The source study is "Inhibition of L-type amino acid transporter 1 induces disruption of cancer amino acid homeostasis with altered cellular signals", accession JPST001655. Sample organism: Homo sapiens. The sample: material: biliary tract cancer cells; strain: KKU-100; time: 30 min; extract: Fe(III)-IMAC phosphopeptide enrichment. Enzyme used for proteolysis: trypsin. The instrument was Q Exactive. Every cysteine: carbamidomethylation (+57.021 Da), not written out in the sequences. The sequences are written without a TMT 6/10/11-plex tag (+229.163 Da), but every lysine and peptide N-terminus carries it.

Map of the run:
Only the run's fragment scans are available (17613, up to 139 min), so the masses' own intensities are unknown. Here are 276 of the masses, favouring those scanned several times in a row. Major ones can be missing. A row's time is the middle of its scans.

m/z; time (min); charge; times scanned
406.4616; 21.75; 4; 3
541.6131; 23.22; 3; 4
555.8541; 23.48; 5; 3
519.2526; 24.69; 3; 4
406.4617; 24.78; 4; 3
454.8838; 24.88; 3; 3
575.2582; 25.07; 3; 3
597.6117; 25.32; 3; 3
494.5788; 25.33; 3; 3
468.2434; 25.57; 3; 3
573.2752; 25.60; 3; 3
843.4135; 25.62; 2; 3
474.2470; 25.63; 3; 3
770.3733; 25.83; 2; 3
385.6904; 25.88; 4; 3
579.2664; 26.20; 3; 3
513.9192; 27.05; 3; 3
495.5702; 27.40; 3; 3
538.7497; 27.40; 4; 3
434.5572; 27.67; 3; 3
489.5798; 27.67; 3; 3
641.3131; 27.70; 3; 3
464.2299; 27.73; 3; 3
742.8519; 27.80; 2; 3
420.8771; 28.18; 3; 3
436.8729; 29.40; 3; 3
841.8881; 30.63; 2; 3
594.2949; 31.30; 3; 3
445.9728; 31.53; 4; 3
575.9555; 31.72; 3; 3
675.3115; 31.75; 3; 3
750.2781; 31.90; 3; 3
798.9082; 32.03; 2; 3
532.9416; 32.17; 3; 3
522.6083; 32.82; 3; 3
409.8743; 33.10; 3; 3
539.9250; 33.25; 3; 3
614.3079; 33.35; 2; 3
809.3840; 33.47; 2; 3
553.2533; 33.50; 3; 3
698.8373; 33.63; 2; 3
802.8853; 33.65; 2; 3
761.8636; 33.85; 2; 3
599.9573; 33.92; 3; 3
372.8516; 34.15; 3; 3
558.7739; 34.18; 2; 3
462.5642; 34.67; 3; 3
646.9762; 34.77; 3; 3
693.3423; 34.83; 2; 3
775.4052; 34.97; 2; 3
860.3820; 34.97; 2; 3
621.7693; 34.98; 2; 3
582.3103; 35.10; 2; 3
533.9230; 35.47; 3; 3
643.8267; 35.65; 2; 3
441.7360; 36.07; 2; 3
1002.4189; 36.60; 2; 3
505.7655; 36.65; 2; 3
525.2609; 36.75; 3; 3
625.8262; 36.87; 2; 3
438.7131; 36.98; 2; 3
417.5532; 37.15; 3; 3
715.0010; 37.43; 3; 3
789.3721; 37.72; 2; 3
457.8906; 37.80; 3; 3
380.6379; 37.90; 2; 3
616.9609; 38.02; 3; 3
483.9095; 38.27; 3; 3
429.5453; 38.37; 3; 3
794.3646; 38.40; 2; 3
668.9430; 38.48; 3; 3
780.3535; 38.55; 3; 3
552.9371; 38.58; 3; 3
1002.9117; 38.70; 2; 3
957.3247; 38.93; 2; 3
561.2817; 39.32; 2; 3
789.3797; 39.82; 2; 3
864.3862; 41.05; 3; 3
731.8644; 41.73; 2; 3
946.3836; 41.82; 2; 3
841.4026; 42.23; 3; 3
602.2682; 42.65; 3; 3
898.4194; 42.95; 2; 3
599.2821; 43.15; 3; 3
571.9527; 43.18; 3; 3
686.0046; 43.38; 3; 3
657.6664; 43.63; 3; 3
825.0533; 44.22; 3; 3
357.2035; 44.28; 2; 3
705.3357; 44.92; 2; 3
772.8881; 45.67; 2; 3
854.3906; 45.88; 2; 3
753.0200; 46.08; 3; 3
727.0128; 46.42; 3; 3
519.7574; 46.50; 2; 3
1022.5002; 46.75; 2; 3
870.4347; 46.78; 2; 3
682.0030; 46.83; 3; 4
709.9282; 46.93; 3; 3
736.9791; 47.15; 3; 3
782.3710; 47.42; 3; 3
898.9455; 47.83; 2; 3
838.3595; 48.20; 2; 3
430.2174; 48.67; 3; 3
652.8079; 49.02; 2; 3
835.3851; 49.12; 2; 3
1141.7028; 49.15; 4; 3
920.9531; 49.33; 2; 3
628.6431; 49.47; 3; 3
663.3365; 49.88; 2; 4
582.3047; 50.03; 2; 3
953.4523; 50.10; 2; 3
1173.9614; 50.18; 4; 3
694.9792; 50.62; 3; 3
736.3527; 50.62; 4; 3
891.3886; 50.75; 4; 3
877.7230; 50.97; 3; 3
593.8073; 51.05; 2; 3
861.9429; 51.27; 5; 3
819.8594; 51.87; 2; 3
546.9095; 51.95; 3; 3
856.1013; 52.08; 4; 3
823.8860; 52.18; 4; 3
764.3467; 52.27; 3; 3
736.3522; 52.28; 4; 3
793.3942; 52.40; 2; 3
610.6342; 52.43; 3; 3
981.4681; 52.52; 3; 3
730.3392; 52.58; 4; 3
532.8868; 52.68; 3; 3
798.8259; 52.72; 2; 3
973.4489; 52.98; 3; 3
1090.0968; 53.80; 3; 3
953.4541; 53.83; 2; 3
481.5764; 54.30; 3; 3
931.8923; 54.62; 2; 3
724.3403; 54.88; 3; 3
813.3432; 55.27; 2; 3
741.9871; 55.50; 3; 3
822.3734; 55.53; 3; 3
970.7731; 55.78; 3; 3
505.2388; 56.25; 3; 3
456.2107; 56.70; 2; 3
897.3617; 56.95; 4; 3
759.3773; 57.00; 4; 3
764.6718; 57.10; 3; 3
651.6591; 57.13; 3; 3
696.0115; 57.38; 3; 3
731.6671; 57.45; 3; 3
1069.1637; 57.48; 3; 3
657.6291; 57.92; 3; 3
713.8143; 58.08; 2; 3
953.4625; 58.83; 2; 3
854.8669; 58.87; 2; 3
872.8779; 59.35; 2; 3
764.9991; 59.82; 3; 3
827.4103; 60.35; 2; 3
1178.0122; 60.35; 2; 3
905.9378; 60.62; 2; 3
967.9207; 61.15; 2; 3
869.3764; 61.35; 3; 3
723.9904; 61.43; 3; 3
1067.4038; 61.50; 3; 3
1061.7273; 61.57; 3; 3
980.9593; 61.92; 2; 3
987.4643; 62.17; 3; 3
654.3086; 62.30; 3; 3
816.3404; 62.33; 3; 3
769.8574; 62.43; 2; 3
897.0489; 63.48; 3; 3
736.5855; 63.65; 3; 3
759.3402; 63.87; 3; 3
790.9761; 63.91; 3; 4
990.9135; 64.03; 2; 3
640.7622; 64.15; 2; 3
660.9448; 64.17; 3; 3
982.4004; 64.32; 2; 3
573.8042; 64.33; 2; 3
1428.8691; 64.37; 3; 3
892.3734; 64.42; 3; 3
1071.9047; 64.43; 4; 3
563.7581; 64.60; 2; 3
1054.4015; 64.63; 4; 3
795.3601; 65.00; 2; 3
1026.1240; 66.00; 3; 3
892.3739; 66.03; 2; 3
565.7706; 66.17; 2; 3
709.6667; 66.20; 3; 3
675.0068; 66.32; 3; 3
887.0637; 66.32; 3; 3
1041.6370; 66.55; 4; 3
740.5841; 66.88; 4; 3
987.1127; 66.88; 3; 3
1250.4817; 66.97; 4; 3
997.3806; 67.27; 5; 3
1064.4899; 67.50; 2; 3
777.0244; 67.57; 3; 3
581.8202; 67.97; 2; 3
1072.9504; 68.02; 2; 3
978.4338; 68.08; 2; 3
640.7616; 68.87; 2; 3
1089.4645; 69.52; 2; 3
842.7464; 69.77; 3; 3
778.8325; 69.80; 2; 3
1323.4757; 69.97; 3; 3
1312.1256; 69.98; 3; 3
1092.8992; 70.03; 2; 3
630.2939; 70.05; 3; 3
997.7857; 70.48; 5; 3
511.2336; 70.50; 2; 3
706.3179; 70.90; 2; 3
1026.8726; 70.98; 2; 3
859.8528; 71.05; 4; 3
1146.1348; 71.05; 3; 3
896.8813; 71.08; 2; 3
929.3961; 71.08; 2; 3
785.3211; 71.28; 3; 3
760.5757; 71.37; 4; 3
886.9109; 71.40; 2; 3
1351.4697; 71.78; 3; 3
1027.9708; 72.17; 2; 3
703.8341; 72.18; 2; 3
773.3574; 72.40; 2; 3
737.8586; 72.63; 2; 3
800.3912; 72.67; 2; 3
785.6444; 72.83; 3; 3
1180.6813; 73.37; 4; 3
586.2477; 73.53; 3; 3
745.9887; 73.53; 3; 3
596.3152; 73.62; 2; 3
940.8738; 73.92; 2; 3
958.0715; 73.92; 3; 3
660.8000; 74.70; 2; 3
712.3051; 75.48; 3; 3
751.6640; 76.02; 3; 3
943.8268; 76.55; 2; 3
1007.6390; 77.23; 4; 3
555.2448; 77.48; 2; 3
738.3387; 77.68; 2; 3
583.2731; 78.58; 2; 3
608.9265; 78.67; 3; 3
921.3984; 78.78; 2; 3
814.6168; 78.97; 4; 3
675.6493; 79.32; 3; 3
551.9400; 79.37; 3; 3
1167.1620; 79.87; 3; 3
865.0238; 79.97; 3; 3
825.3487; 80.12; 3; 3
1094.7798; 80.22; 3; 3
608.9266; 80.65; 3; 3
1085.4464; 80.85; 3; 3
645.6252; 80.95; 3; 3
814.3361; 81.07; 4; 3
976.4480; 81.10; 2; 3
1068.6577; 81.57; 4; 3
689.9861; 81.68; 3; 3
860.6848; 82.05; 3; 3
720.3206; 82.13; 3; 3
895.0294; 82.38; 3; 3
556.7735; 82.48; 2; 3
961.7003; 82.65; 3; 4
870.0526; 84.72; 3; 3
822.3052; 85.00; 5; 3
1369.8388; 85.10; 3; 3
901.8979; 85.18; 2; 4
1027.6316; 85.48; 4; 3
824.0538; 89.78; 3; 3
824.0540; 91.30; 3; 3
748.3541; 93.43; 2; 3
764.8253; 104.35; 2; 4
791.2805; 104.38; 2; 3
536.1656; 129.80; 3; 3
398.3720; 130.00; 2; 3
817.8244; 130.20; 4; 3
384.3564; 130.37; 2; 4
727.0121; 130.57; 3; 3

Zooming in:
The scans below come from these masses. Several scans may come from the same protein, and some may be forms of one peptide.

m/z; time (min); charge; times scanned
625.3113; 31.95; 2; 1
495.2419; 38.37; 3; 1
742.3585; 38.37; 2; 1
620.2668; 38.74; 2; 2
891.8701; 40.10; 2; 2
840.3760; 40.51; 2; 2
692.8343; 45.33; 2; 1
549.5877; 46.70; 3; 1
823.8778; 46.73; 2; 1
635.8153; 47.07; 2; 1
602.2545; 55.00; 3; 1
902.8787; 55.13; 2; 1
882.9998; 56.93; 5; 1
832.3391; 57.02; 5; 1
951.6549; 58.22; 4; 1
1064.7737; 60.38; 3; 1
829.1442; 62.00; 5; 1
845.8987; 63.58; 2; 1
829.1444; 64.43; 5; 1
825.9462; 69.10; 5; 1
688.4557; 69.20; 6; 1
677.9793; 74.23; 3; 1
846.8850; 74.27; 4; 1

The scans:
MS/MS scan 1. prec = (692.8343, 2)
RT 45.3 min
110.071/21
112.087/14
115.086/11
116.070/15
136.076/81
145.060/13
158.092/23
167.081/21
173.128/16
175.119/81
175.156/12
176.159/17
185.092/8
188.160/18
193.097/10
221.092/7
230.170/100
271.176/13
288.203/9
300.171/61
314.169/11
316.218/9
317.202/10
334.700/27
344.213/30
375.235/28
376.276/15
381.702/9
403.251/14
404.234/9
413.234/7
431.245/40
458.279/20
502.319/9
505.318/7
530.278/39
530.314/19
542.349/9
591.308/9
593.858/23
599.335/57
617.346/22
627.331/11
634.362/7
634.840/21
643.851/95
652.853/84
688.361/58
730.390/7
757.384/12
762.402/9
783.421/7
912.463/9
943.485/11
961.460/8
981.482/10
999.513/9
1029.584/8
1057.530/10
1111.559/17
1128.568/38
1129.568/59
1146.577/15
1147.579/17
Fragment assignments:
  175.119 y1+ +R
  288.203 y2+ +L
  375.235 y3+ +S
  591.308 y5+ +SE
  688.361 y6+ +P
  344.213 b1+ +N
  431.245 b2+ +S
  530.314 b3+ +V
  158.092 y1-NH3+
  271.176 y2-NH3+
  757.384 y7-H3PO4+
  943.485 y9-H3PO4+
  413.234 b2-H2O+
  599.335 b4-H3PO4+
  783.421 b6-H3PO4+
  912.463 b7-H3PO4+
  316.218 a1+
  403.251 a2+
  502.319 a3+
  643.851 p-H3PO4++
  112.087 R-NH3 immonium
  230.170 intact tag
Best match: NSVS[Phospho]PSESLR
Confidence: 0.99

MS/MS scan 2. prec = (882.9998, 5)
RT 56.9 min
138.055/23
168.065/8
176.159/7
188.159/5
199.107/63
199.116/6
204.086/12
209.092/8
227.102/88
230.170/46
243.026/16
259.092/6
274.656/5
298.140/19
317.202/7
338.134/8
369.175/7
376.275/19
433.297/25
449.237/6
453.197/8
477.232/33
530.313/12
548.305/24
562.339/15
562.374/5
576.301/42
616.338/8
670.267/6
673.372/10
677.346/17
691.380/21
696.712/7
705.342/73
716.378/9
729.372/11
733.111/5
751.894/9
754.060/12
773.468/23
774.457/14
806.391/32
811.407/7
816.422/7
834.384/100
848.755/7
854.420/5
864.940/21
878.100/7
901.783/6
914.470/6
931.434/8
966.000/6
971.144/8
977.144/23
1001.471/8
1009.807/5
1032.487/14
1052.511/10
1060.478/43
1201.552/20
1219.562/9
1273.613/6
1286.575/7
Fragment assignments:
  376.275 y1+ +K
  433.297 y2+ +G
  562.339 y3+ +E
  691.380 y4+ +E
  317.202 b1+ +S
  477.232 b2+ +C
  576.301 b3+ +V
  705.342 b4+ +E
  834.384 b5+ +E
  931.434 b6+ +P
  1060.478 b7+ +E
  1286.575 b9+ +PE
  673.372 y4-H2O+
  1219.562 y16-NH3++
  449.237 a2+
  548.305 a3+
  677.346 a4+
  806.391 a5+
  1032.487 a7+
  298.140 int PEA
  369.175 int PEAA
  453.197 int EPEP
  530.313 int GDK
  230.170 intact tag
Best match: SCVEEPEPEPEAAEGDGDKKGNAEGS[Phospho]S[Phospho]DEEGK as its M+1 isotope
Confidence: 0.80
Competing matches: SCVEEPEPEPEAAEGDGDKKGN[Deamidated]AEGS[Phospho]S[Phospho]DEEGK (confidence 0.10)
Either deamidation, or the instrument picked a heavier isotope.

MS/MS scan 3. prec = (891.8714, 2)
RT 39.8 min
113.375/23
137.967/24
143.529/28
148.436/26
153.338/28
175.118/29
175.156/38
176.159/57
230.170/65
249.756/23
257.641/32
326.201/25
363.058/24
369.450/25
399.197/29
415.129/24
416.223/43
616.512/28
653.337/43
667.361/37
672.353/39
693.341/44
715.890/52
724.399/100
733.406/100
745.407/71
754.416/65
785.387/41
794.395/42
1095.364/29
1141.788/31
Fragment assignments: -
Best match: no reliable match

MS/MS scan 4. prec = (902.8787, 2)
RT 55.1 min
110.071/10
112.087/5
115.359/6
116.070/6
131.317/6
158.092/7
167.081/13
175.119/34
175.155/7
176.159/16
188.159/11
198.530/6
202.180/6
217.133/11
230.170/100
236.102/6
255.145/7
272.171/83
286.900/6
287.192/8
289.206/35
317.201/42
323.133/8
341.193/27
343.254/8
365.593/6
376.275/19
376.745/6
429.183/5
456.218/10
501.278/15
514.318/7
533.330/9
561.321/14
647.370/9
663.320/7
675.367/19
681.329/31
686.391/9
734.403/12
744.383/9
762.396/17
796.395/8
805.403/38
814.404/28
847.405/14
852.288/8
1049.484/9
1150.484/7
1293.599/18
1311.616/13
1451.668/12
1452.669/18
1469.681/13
Fragment assignments:
  175.119 y1+ +R
  272.171 y2+ +P
  317.201 b1+ +S
  561.321 b3+ +PF
  675.367 b4+ +N
  762.396 b5+ +S
  158.092 y1-NH3+
  255.145 y2-NH3+
  341.193 y3-H3PO4+
  456.218 y4-H3PO4+
  681.329 y6-H3PO4+
  744.383 b5-H2O+
  289.206 a1+
  533.330 a3+
  647.370 a4+
  734.403 a5+
  112.087 R-NH3 immonium
  230.170 intact tag
Best match: SPFNSPS[Phospho]PQDS[Phospho]PR
Confidence: 0.98

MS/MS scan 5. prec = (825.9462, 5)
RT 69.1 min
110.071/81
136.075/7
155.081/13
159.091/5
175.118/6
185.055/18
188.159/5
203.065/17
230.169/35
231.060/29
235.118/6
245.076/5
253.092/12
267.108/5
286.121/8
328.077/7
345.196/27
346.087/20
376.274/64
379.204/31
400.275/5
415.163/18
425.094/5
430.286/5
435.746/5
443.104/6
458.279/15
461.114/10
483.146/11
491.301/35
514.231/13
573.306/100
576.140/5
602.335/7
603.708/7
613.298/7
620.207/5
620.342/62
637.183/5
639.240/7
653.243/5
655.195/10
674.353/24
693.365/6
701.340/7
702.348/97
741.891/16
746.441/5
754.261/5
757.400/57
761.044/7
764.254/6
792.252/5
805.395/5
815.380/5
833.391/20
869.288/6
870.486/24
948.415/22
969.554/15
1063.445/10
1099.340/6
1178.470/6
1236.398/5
Fragment assignments:
  376.274 y1+ +K
  491.301 y2+ +D
  620.342 y3+ +E
  757.400 y4+ +H
  379.204 y4++
  870.486 y5+ +L
  435.746 y5++
  969.554 y6+ +V
  693.365 y10++
  741.891 y11++ +P
  345.196 b1+ +D
  458.279 b2+ +L
  573.306 b3+ +D
  702.348 b4+ +E
  833.391 b5+ +M
  948.415 b6+ +D
  1063.445 b7+ +D
  1178.470 b8+ +D
  602.335 y3-H2O+
  815.380 b5-H2O+
  430.286 a2+
  674.353 a4+
  805.395 a5+
  155.081 int PG
  203.065 int DD-CO
  231.060 int DD
  235.118 int HP
  245.076 int DE
  253.092 int DH
  267.108 int HE
  286.121 int PGM
  346.087 int DDD
  415.163 int PGME
  461.114 int DDDD
  483.146 int DHDD
  514.231 int PGMEV
  613.298 int PGMEVV
  110.071 H immonium
  230.169 intact tag
Best match: DLDEMDDDDDDDDVGDHDDDHPGMEVVLHEDK
Confidence: 0.99

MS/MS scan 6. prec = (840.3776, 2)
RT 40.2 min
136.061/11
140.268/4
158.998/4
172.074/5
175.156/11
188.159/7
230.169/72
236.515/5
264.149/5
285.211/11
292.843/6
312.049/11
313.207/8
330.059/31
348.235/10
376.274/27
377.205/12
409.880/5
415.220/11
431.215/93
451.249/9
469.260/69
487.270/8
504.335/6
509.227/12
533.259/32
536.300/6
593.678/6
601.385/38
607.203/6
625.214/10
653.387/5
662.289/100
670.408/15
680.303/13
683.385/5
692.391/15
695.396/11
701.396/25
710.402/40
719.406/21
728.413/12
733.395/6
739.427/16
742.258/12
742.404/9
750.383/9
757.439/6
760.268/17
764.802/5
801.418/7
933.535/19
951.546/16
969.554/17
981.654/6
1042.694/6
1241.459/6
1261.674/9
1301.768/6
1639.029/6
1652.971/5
Fragment assignments:
  376.274 y1+ +K
  504.335 y2+ +Q
  601.385 y3+ +P
  377.205 b1+ +M[Oxidation]
  670.408 y4-H3PO4+
  750.383 y4-H2O+
  757.439 y5-H3PO4+
  951.546 y7-H3PO4+
  533.259 b3-H3PO4+
  230.169 intact tag
Best match: M[Oxidation]SS[Phospho]PPSS[Phospho]PQK
Confidence: 0.80
Competing matches: M[Oxidation]S[Phospho]SPPSS[Phospho]PQK (confidence 0.15)
The fragments leave the site open.

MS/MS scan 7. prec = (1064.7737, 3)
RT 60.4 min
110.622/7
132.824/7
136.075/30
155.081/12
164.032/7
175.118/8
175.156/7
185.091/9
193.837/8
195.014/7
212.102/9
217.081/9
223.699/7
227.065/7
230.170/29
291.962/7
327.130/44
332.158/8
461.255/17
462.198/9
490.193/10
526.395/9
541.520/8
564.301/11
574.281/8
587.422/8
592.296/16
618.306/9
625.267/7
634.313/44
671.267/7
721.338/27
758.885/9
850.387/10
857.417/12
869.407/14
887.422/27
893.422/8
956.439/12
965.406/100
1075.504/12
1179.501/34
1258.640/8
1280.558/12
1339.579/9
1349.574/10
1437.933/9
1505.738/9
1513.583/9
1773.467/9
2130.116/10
Fragment assignments:
  175.118 y1+ +R
  634.313 y6+
  461.255 b3+ +SGS
  592.296 b4+ +M
  721.338 b5+ +E
  850.387 b6+ +E
  965.406 b7+ +D
  1179.501 b9+ +VD
  1280.558 b10+ +T
  332.158 y3-NH3+
  887.422 y9-H3PO4+
  1075.504 y11-H3PO4+
  574.281 b4-H2O+
  1349.574 b11-H2O+
  564.301 a4+
  155.081 int PG
  185.091 int SP
  212.102 int PGG
  217.081 int DT
  327.130 int PGGD
  490.193 int PGGDY
  136.075 Y immonium
  230.170 intact tag
Best match: SGSMEEDVDTSPGGDYYTSPSS[Phospho]PTSSSR
Confidence: 0.85

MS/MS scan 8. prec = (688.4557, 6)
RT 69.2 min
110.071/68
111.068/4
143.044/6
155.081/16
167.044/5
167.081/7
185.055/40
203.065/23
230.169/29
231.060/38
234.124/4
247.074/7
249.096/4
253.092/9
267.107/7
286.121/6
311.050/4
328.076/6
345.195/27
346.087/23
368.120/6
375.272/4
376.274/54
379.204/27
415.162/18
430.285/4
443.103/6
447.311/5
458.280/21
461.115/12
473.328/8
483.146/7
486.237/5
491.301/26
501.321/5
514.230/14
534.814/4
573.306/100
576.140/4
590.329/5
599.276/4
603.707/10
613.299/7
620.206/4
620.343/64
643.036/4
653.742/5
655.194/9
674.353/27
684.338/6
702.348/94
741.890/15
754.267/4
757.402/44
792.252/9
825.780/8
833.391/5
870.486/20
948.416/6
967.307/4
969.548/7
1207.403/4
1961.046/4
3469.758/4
Same neutral mass as scan 5, at another charge and at about the same time. Recurring here: that scan's y1+, y2+, y3+, y4+, y4++, y5+, y6+ and y11++.
Fragment assignments:
  376.274 y1+ +K
  491.301 y2+ +D
  620.343 y3+ +E
  757.402 y4+ +H
  379.204 y4++
  870.486 y5+ +L
  969.548 y6+ +V
  534.814 y7++ +V
  741.890 y11++
  345.195 b1+ +D
  458.280 b2+ +L
  573.306 b3+ +D
  702.348 b4+ +E
  833.391 b5+ +M
  948.416 b6+ +D
  590.329 y8-H2O++
  684.338 b4-H2O+
  430.285 a2+
  674.353 a4+
  155.081 int PG
  203.065 int DD-CO
  231.060 int DD
  247.074 int MD
  249.096 int HE-H2O
  253.092 int DH
  267.107 int HE
  286.121 int PGM
  346.087 int DDD
  368.120 int DHD
  415.162 int PGME
  461.115 int DDDD
  483.146 int DHDD
  514.230 int PGMEV
  613.299 int PGMEVV
  110.071 H immonium
  230.169 intact tag
Best match: DLDEMDDDDDDDDVGDHDDDHPGMEVVLHEDK
Confidence: 0.90

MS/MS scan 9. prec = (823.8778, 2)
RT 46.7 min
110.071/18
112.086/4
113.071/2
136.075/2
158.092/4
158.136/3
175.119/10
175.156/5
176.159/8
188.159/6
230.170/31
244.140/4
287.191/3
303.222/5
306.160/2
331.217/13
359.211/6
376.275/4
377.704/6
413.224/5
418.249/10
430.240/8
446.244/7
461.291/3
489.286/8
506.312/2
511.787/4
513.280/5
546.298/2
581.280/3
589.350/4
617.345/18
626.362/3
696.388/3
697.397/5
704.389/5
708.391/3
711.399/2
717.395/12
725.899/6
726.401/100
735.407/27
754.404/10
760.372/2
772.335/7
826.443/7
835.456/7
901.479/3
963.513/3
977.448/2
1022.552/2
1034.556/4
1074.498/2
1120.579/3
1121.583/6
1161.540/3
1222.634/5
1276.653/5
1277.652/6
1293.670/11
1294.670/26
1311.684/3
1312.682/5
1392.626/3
Fragment assignments:
  175.119 y1+ +R
  331.217 b1+ +T
  418.249 b2+ +S
  489.286 b3+ +A
  617.345 b4+ +Q
  754.404 b5+ +H
  413.224 b6++ +A
  158.092 y1-NH3+
  244.140 y2-H3PO4+
  430.240 y4-H3PO4+
  303.222 a1+
  461.291 a3+
  589.350 a4+
  110.071 H immonium
  112.086 R-NH3 immonium
  230.170 intact tag
Best match: TSAQHALT[Phospho]SVS[Phospho]R
Confidence: 0.85
Competing matches: TSAQHALT[Phospho]S[Phospho]VSR (confidence 0.10)
The fragments leave the site open.

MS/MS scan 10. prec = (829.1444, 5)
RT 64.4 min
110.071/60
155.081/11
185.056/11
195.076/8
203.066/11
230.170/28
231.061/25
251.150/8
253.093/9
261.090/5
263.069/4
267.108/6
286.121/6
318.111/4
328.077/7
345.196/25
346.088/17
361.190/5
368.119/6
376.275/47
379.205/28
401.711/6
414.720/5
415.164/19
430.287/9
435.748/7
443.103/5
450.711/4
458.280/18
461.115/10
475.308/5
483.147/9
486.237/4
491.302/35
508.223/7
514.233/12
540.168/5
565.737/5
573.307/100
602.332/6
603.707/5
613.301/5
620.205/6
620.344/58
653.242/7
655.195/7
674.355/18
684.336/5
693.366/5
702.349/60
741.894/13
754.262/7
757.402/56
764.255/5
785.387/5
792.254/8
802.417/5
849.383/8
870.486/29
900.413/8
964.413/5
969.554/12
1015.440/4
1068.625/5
Compared with scan 5, this peptide measures about 15.99 Da heavier. The peaks in common include scan 5's y3+, y4+, y4++, y5+, y5++, y6+, y10++ and y11++. Shifted by that mass: that scan's b5+ to 849.383, b6+ to 964.413.
Fragment assignments:
  376.275 y1+ +K
  491.302 y2+ +D
  620.344 y3+ +E
  757.402 y4+ +H
  379.205 y4++
  870.486 y5+ +L
  435.748 y5++
  969.554 y6+ +V
  1068.625 y7+ +V
  693.366 y10++ +GME
  741.894 y11++ +P
  345.196 b1+ +D
  458.280 b2+ +L
  573.307 b3+ +D
  702.349 b4+ +E
  849.383 b5+ +M[Oxidation]
  964.413 b6+ +D
  602.332 y3-H2O+
  684.336 b4-H2O+
  785.387 b5-CH4SO+
  900.413 b6-CH4SO+
  1015.440 b7-CH4SO+
  430.287 a2+
  674.355 a4+
  155.081 int PG
  203.066 int DD-CO
  231.061 int DD
  251.150 int LH
  253.093 int DH
  261.090 int ME
  263.069 int M[Oxidation]D
  267.108 int HE
  286.121 int PGM
  318.111 int GME
  346.088 int DDD
  368.119 int DHD
  415.164 int PGME
  461.115 int DDDD
  483.147 int DHDD
  514.233 int PGMEV
  613.301 int PGMEVV
  110.071 H immonium
  230.170 intact tag
Best match: DLDEM[Oxidation]DDDDDDDDVGDHDDDHPGMEVVLHEDK
Confidence: 0.90

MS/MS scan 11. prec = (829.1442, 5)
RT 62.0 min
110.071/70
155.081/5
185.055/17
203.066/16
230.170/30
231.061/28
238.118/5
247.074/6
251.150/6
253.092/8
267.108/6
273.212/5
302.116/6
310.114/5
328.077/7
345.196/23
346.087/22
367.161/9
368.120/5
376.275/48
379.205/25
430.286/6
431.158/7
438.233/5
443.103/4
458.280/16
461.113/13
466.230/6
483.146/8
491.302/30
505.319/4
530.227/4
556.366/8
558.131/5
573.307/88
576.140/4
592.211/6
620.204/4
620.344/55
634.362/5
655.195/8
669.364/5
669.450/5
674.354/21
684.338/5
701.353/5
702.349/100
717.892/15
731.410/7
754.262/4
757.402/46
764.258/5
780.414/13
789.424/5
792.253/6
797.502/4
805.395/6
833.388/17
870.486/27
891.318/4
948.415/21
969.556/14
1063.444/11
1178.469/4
Same precursor as scan 10, but 2 min earlier. A modification may sit on another residue here, which would move the fragments between the two sites. Recurring here: that scan's b4+, y1+, y2+, y3+, y4+, y4++, y5+ and y6+.
Fragment assignments:
  376.275 y1+ +K
  491.302 y2+ +D
  620.344 y3+ +E
  757.402 y4+ +H
  379.205 y4++
  870.486 y5+ +L
  969.556 y6+ +V
  345.196 b1+ +D
  458.280 b2+ +L
  573.307 b3+ +D
  702.349 b4+ +E
  833.388 b5+ +M
  948.415 b6+ +D
  1063.444 b7+ +D
  1178.469 b8+ +D
  684.338 b4-H2O+
  430.286 a2+
  674.354 a4+
  805.395 a5+
  155.081 int PG
  203.066 int DD-CO
  231.061 int DD
  247.074 int MD
  251.150 int LH
  253.092 int DH
  267.108 int HE
  302.116 int PGM[Oxidation]
  310.114 int GDH
  346.087 int DDD
  368.120 int DHD
  431.158 int PGM[Oxidation]E
  461.113 int DDDD
  483.146 int DHDD
  530.227 int PGM[Oxidation]EV
  110.071 H immonium
  230.170 intact tag
Best match: DLDEMDDDDDDDDVGDHDDDHPGM[Oxidation]EVVLHEDK
Confidence: 0.90

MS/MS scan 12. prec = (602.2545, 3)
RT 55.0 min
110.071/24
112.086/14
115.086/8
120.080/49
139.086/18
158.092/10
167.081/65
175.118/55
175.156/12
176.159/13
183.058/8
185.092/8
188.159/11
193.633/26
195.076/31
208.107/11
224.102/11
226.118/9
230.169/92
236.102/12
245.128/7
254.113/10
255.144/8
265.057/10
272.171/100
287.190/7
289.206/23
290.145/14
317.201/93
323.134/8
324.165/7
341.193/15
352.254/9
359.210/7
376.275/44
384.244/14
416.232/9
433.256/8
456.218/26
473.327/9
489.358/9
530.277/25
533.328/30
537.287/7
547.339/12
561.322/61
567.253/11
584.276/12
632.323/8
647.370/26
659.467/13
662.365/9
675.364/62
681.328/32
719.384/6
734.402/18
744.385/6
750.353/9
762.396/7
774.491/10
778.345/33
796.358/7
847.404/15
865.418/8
The same neutral mass as scan 4, at another charge and at about the same time. Recurring here: scan 4's b1+, b3+, b4+, b5+, y1+ and y2+.
Fragment assignments:
  175.118 y1+ +R
  272.171 y2+ +P
  317.201 b1+ +S
  561.322 b3+ +PF
  675.364 b4+ +N
  762.396 b5+ +S
  158.092 y1-NH3+
  255.144 y2-NH3+
  341.193 y3-H3PO4+
  456.218 y4-H3PO4+
  584.276 y5-H3PO4+
  681.328 y6-H3PO4+
  744.385 b5-H2O+
  289.206 a1+
  533.328 a3+
  647.370 a4+
  734.402 a5+
  167.081 int SP-H2O
  185.092 int SP
  226.118 int PQ
  245.128 int PF
  265.057 int PS[Phospho]
  112.086 R-NH3 immonium
  120.080 F immonium
  230.169 intact tag
Best match: SPFNSPS[Phospho]PQDS[Phospho]PR
Confidence: 0.75
Competing matches: SPFNS[Phospho]PSPQDS[Phospho]PR (confidence 0.25)
The fragments leave the site open.

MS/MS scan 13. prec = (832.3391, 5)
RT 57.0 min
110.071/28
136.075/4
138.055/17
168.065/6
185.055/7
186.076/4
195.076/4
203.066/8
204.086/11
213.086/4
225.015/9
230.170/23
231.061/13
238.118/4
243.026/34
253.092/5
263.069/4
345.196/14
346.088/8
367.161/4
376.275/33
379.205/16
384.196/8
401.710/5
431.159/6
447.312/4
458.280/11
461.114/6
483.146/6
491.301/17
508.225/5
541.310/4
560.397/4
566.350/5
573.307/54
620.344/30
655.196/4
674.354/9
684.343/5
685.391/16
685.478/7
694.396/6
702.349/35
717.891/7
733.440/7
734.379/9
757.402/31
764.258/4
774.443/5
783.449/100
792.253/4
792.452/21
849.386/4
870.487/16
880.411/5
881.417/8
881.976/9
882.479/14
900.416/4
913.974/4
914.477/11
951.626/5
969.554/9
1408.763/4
Relative to scan 10, this peptide measures about 15.97 Da heavier. The peaks in common include scan 10's b5+, y1+, y2+, y3+, y4+, y4++, y5+ and y6+.
Fragment assignments:
  376.275 y1+ +K
  491.301 y2+ +D
  620.344 y3+ +E
  757.402 y4+ +H
  379.205 y4++
  870.487 y5+ +L
  969.554 y6+ +V
  345.196 b1+ +D
  458.280 b2+ +L
  573.307 b3+ +D
  702.349 b4+ +E
  849.386 b5+ +M[Oxidation]
  684.343 b4-H2O+
  900.416 b6-CH4SO+
  674.354 a4+
  346.088 int DDD
  431.159 int PGM[Oxidation]E
  461.114 int DDDD
  483.146 int DHDD
  110.071 H immonium
  230.170 intact tag
Best match: DLDEM[Oxidation]DDDDDDDDVGDHDDDHPGM[Oxidation]EVVLHEDK
Confidence: 0.90

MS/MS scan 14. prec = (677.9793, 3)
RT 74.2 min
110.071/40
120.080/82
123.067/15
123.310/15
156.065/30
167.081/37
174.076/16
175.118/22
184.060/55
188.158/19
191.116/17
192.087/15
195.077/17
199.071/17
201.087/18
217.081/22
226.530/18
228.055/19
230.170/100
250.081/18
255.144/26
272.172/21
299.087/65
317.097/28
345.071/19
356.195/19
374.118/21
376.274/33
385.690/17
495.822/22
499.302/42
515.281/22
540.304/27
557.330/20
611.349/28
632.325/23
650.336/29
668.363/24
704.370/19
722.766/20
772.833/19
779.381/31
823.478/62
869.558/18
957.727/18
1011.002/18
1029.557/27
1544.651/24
Fragment assignments: -
Best match: unidentified

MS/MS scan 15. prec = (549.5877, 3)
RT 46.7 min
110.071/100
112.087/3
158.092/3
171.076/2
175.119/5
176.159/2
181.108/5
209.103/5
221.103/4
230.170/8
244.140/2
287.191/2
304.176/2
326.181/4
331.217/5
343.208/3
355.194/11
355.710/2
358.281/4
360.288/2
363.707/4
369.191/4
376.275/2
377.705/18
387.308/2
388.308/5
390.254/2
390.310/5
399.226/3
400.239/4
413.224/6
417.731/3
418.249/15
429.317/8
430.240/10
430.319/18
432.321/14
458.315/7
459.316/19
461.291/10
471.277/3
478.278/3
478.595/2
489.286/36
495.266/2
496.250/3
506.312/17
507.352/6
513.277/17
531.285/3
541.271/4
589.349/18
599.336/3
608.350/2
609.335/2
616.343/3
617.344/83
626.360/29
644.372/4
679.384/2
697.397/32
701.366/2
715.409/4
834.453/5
The same neutral mass as scan 9, in a different charge state and at about the same time. Shared peaks include that scan's b1+, b2+, b3+, b4+, b6++ and y1+.
Fragment assignments:
  175.119 y1+ +R
  331.217 b1+ +T
  418.249 b2+ +S
  489.286 b3+ +A
  617.344 b4+ +Q
  377.705 b5++ +H
  413.224 b6++ +A
  158.092 y1-NH3+
  244.140 y2-H3PO4+
  343.208 y3-H3PO4+
  430.240 y4-H3PO4+
  400.239 b2-H2O+
  471.277 b3-H2O+
  599.336 b4-H2O+
  369.191 b5-NH3++
  390.254 a2+
  461.291 a3+
  589.349 a4+
  181.108 int HA-CO
  209.103 int HA
  110.071 H immonium
  112.087 R-NH3 immonium
  230.170 intact tag
Best match: TSAQHALT[Phospho]SVS[Phospho]R
Confidence: 0.90
Competing matches: TSAQHALT[Phospho]S[Phospho]VSR (confidence 0.05)
The fragments leave the site open.

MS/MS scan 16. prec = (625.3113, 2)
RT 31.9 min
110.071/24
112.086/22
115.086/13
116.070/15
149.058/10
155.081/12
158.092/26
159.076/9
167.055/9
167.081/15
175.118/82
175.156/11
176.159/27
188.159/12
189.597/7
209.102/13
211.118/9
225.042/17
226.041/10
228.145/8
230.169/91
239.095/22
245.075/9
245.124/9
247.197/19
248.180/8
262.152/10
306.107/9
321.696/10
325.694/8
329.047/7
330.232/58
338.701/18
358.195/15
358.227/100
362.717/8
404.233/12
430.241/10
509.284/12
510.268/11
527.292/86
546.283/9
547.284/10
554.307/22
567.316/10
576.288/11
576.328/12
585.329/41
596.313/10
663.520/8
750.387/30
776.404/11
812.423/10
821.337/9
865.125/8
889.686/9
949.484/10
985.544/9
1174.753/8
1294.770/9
Fragment assignments:
  175.118 y1+ +R
  262.152 y2+ +S
  430.241 y4+ +PA
  527.292 y5+ +P
  358.227 b1+ +Q
  158.092 y1-NH3+
  245.124 y2-NH3+
  509.284 y5-H2O+
  510.268 y5-NH3+
  596.313 y6-H3PO4+
  330.232 a1+
  112.086 R-NH3 immonium
  230.169 intact tag
Best match: QPTS[Phospho]PPASR
Confidence: 0.95
Competing matches: QPT[Phospho]SPPASR (confidence 0.05)
The fragments leave the site open.

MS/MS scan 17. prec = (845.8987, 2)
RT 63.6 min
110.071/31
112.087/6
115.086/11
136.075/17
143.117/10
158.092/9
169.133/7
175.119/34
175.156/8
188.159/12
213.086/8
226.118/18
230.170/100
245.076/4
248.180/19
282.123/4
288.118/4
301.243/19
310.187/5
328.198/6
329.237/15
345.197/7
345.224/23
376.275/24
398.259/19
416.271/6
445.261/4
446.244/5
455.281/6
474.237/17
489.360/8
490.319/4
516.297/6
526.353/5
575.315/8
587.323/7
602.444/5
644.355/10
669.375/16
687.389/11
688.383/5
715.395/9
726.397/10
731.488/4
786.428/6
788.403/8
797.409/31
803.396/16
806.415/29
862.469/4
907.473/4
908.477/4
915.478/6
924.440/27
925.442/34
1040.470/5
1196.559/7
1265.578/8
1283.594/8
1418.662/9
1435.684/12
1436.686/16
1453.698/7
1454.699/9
Fragment assignments:
  175.119 y1+ +R
  345.224 y3+ +GI
  575.315 y5+ +TE
  924.440 y8+ +GYE
  329.237 b1+ +V
  158.092 y1-NH3+
  328.198 y3-NH3+
  398.259 b2-H3PO4+
  455.281 b3-H3PO4+
  669.375 b5-H3PO4+
  726.397 b6-H3PO4+
  301.243 a1+
  288.118 int TEG
  112.087 R-NH3 immonium
  136.075 Y immonium
  230.170 intact tag
Best match: VS[Phospho]GVDGYETEGIR
Confidence: 0.99

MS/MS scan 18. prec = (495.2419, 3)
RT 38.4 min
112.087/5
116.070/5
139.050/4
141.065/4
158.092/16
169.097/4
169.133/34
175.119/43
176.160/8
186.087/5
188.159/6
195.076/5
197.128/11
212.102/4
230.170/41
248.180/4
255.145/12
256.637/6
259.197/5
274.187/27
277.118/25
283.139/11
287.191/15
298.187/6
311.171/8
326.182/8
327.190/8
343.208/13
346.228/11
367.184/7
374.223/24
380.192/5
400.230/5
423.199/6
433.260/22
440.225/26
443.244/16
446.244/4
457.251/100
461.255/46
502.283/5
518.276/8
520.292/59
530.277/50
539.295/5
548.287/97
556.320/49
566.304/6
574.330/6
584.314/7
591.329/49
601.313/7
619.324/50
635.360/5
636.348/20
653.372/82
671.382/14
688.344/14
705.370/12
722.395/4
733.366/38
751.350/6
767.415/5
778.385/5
Fragment assignments:
  175.119 y1+ +R
  274.187 y2+ +V
  751.350 y6+
  287.191 b1+ +G
  374.223 b2+ +S
  461.255 b3+ +S
  548.287 b4+ +S
  619.324 b5+ +A
  733.366 b6+ +N
  158.092 y1-NH3+
  343.208 y3-H3PO4+
  457.251 y4-H3PO4+
  556.320 y5-H3PO4+
  653.372 y6-H3PO4+
  327.190 y6-H3PO4++
  767.415 y7-H3PO4+
  443.244 b3-H2O+
  530.277 b4-H2O+
  601.313 b5-H2O+
  259.197 a1+
  346.228 a2+
  433.260 a3+
  520.292 a4+
  591.329 a5+
  705.370 a6+
  169.133 int PV-CO
  186.087 int AN
  197.128 int PV
  212.102 int NP
  283.139 int ANP
  311.171 int NPV
  112.087 R-NH3 immonium
  230.170 intact tag
Best match: GSSSANPVNS[Phospho]VR
Confidence: 0.99

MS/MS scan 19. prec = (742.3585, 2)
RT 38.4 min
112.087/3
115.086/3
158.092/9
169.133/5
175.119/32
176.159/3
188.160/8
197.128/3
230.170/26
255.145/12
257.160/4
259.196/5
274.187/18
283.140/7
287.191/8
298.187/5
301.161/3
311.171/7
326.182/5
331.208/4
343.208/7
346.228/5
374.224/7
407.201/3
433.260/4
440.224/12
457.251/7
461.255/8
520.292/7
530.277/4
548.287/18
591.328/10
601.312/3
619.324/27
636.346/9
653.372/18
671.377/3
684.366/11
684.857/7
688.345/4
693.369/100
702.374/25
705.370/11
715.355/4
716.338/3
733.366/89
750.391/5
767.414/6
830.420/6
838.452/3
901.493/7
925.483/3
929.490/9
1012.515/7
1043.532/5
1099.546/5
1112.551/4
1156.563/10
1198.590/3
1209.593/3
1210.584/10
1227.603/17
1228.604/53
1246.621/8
Same neutral mass as scan 18, at another charge and at about the same time. The peaks in common include that scan's b1+, b2+, b3+, b4+, b5+, b6+, y1+ and y2+.
Fragment assignments:
  175.119 y1+ +R
  274.187 y2+ +V
  287.191 b1+ +G
  374.224 b2+ +S
  461.255 b3+ +S
  548.287 b4+ +S
  619.324 b5+ +A
  733.366 b6+ +N
  830.420 b7+ +P
  929.490 b8+ +V
  1043.532 b9+ +N
  158.092 y1-NH3+
  257.160 y2-NH3+
  343.208 y3-H3PO4+
  457.251 y4-H3PO4+
  653.372 y6-H3PO4+
  767.414 y7-H3PO4+
  838.452 y8-H3PO4+
  925.483 y9-H3PO4+
  1012.515 y10-H3PO4+
  1099.546 y11-H3PO4+
  530.277 b4-H2O+
  601.312 b5-H2O+
  715.355 b6-H2O+
  716.338 b6-NH3+
  1112.551 b10-H3PO4+
  259.196 a1+
  346.228 a2+
  433.260 a3+
  520.292 a4+
  591.328 a5+
  705.370 a6+
  901.493 a8+
  693.369 p-H3PO4++
  169.133 int PV-CO
  197.128 int PV
  283.140 int ANP
  311.171 int NPV
  112.087 R-NH3 immonium
  230.170 intact tag
Best match: GSSSANPVNS[Phospho]VR
Confidence: 0.99

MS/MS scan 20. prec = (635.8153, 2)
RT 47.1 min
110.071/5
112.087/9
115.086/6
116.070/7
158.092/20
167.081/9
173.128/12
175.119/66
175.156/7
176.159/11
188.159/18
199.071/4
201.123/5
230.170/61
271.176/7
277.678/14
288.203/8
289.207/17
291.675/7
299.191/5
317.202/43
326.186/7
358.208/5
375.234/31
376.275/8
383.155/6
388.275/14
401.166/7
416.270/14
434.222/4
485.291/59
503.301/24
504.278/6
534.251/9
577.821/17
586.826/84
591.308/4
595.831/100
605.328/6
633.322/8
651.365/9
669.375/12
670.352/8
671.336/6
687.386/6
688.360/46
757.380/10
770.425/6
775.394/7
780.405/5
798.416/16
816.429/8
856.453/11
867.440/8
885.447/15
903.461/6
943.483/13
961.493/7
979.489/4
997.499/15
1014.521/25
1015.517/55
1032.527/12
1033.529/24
Relative to scan 1, this peptide measures about 114.04 Da lighter. Recurring here: scan 1's y1+, y2+, y3+, y5+ and y6+. Shifted by that mass: that scan's b2+ to 317.202 (b1+ here), b3+ to 416.270 (b2+ here).
Fragment assignments:
  175.119 y1+ +R
  288.203 y2+ +L
  375.234 y3+ +S
  504.278 y4+ +E
  591.308 y5+ +S
  688.360 y6+ +P
  317.202 b1+ +S
  416.270 b2+ +V
  158.092 y1-NH3+
  271.176 y2-NH3+
  358.208 y3-NH3+
  670.352 y6-H2O+
  671.336 y6-NH3+
  757.380 y7-H3PO4+
  856.453 y8-H3PO4+
  485.291 b3-H3PO4+
  669.375 b5-H3PO4+
  798.416 b6-H3PO4+
  885.447 b7-H3PO4+
  289.207 a1+
  388.275 a2+
  586.826 p-H3PO4++
  173.128 int SL-CO
  201.123 int SL
  401.166 int PSES
  112.087 R-NH3 immonium
  230.170 intact tag
Best match: SVS[Phospho]PSESLR
Confidence: 0.99

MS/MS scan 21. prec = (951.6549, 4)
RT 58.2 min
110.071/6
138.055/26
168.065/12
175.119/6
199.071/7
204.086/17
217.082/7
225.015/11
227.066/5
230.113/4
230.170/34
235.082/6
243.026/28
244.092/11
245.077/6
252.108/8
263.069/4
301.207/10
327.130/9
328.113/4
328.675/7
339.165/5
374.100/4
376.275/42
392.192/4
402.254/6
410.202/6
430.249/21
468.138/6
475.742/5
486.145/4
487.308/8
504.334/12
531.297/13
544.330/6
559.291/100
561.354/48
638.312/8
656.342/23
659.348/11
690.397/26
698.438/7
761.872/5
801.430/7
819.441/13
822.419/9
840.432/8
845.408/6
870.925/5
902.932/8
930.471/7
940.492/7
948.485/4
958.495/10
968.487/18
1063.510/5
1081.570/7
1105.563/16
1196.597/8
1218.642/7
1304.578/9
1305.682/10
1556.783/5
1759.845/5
Fragment assignments:
  376.275 y1+ +K
  504.334 y2+ +Q
  561.354 y3+ +G
  690.397 y4+ +E
  819.441 y5+ +E
  948.485 y6+ +E
  1063.510 y7+ +D
  301.207 b1+ +A
  430.249 b2+ +E
  559.291 b3+ +E
  656.342 b4+ +P
  840.432 b6+ +PS
  968.487 b7+ +Q
  1081.570 b8+ +L
  1196.597 b9+ +D
  487.308 y2-NH3+
  544.330 y3-NH3+
  801.430 y5-H2O+
  930.471 y6-H2O+
  1304.578 y10-H3PO4+
  822.419 b6-H2O+
  402.254 a2+
  531.297 a3+
  940.492 a7+
  199.071 int DT-H2O
  217.082 int DT
  227.066 int DE-H2O
  230.113 int TQ
  244.092 int DQ
  245.077 int DE
  263.069 int DM[Oxidation]
  410.202 int PPSQ
  638.312 int PPSQLD
  230.170 intact tag
Best match: AEEPPSQLDQDTQVQDM[Oxidation]DEGS[Phospho]DDEEEGQK
Confidence: 0.70
Competing matches: AEEPPSQLDQDT[Phospho]QVQDM[Oxidation]DEGSDDEEEGQK (confidence 0.30)
The fragments leave the site open.

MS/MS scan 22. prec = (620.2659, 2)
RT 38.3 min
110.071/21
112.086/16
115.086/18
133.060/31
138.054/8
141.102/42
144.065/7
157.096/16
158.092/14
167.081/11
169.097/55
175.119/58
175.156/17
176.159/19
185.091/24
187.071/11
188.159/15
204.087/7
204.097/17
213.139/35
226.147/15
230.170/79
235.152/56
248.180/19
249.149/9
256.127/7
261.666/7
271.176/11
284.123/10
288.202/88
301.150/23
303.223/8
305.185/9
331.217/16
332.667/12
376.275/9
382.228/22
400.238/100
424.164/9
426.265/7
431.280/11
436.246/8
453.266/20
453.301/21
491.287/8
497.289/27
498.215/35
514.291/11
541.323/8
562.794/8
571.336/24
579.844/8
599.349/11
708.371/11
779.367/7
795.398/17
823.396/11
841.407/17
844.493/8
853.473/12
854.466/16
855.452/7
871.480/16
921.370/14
Fragment assignments:
  175.119 y1+ +R
  288.202 y2+ +I
  331.217 b1+ +T
  498.215 b2+ +S[Phospho]
  158.092 y1-NH3+
  271.176 y2-NH3+
  400.238 b2-H3PO4+
  303.223 a1+
  112.086 R-NH3 immonium
  230.170 intact tag
Best match: TS[Phospho]SEAS[Phospho]IR
Confidence: 0.15
Competing matches: TS[Phospho]S[Phospho]EASIR (confidence 0.15)
The fragments leave the site open.

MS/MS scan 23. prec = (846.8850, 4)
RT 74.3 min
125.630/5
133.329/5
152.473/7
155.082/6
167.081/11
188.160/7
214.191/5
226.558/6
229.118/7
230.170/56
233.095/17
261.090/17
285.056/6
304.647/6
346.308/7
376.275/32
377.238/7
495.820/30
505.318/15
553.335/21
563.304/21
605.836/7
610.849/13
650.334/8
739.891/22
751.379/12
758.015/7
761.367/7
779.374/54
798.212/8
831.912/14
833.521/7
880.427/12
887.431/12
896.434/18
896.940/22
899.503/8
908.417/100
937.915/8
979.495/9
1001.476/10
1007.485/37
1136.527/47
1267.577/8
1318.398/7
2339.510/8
Fragment assignments:
  376.275 y1+ +K
  505.318 y2+ +E
  495.820 y4++ +KQ
  553.335 y5++ +D
  610.849 y6++ +D
  739.891 y8++ +EE
  377.238 b1+ +F
  563.304 b3+ +GE
  650.334 b4+ +S
  779.374 b5+ +E
  908.417 b6+ +E
  1007.485 b7+ +V
  1136.527 b8+ +E
  1267.577 b9+ +M
  831.912 y10-H3PO4++
  896.434 y11-H3PO4++
  761.367 b5-H2O+
  751.379 a5+
  880.427 a6+
  979.495 a7+
  229.118 int EV
  233.095 int EM-CO
  261.090 int EM
  230.170 intact tag
  896.940 y11-H3PO4++ isotope
Best match: FGESEEVEMEVES[Phospho]DEEDDKQEK
Confidence: 0.99

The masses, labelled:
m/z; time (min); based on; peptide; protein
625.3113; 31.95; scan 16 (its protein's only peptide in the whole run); QPTS[Phospho]PPASR (site uncertain); DTX2 (rests on one peptide)
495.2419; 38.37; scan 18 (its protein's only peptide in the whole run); GSSSANPVNS[Phospho]VR; KIF2C (rests on one peptide)
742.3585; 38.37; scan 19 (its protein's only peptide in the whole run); GSSSANPVNS[Phospho]VR; KIF2C (rests on one peptide)
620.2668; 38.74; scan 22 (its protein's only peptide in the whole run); TS[Phospho]SEAS[Phospho]IR (only a guess); TMEM63A, if the peptide is right (rests on one peptide)
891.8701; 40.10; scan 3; no label; -
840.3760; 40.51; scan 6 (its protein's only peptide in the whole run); M[Oxidation]SS[Phospho]PPSS[Phospho]PQK (site uncertain); FNDC3A (rests on one peptide)
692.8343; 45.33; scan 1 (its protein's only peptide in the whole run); NSVS[Phospho]PSESLR; TLE3 (rests on one peptide)
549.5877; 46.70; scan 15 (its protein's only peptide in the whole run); TSAQHALT[Phospho]SVS[Phospho]R (site uncertain); CXCR4 (rests on one peptide)
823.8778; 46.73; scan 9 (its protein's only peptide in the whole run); TSAQHALT[Phospho]SVS[Phospho]R (site uncertain); CXCR4 (rests on one peptide)
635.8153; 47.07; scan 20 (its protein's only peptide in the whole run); SVS[Phospho]PSESLR; TLE3 (rests on one peptide)
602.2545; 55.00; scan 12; SPFNSPS[Phospho]PQDS[Phospho]PR (site uncertain); NFIC
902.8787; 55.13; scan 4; SPFNSPS[Phospho]PQDS[Phospho]PR; NFIC
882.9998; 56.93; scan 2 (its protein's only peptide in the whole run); SCVEEPEPEPEAAEGDGDKKGNAEGS[Phospho]S[Phospho]DEEGK as its M+1 isotope (uncertain); HDGF (rests on one peptide)
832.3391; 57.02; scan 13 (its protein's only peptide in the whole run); DLDEM[Oxidation]DDDDDDDDVGDHDDDHPGM[Oxidation]EVVLHEDK; EFTUD2 (rests on one peptide)
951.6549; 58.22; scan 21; AEEPPSQLDQDTQVQDM[Oxidation]DEGS[Phospho]DDEEEGQK (site uncertain); SF3A1
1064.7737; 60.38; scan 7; SGSMEEDVDTSPGGDYYTSPSS[Phospho]PTSSSR; NFIC
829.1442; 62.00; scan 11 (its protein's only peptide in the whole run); DLDEMDDDDDDDDVGDHDDDHPGM[Oxidation]EVVLHEDK; EFTUD2 (rests on one peptide)
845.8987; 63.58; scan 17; VS[Phospho]GVDGYETEGIR; MCM6
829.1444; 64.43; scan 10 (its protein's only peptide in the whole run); DLDEM[Oxidation]DDDDDDDDVGDHDDDHPGMEVVLHEDK; EFTUD2 (rests on one peptide)
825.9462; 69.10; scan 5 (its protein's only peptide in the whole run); DLDEMDDDDDDDDVGDHDDDHPGMEVVLHEDK; EFTUD2 (rests on one peptide)
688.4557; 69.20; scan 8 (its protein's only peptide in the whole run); DLDEMDDDDDDDDVGDHDDDHPGMEVVLHEDK; EFTUD2 (rests on one peptide)
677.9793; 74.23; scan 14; no label; -
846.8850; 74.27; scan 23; FGESEEVEMEVES[Phospho]DEEDDKQEK; SF3A1

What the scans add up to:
- Scans 1 and 20: 2 peptides of Transducin-like enhancer protein 3 (TLE3, Q04726). These scans cover residues 200-209 of its 772 residues.
- Scans 4, 7 and 12: 2 peptides of Nuclear factor 1 C-type (NFIC, P08651). These scans cover residues 284-311 and 333-345 of its 508 residues.
- Scans 21 and 23: 2 peptides of Splicing factor 3A subunit 1 (SF3A1, Q15459). These scans cover residues 317-367 of its 793 residues.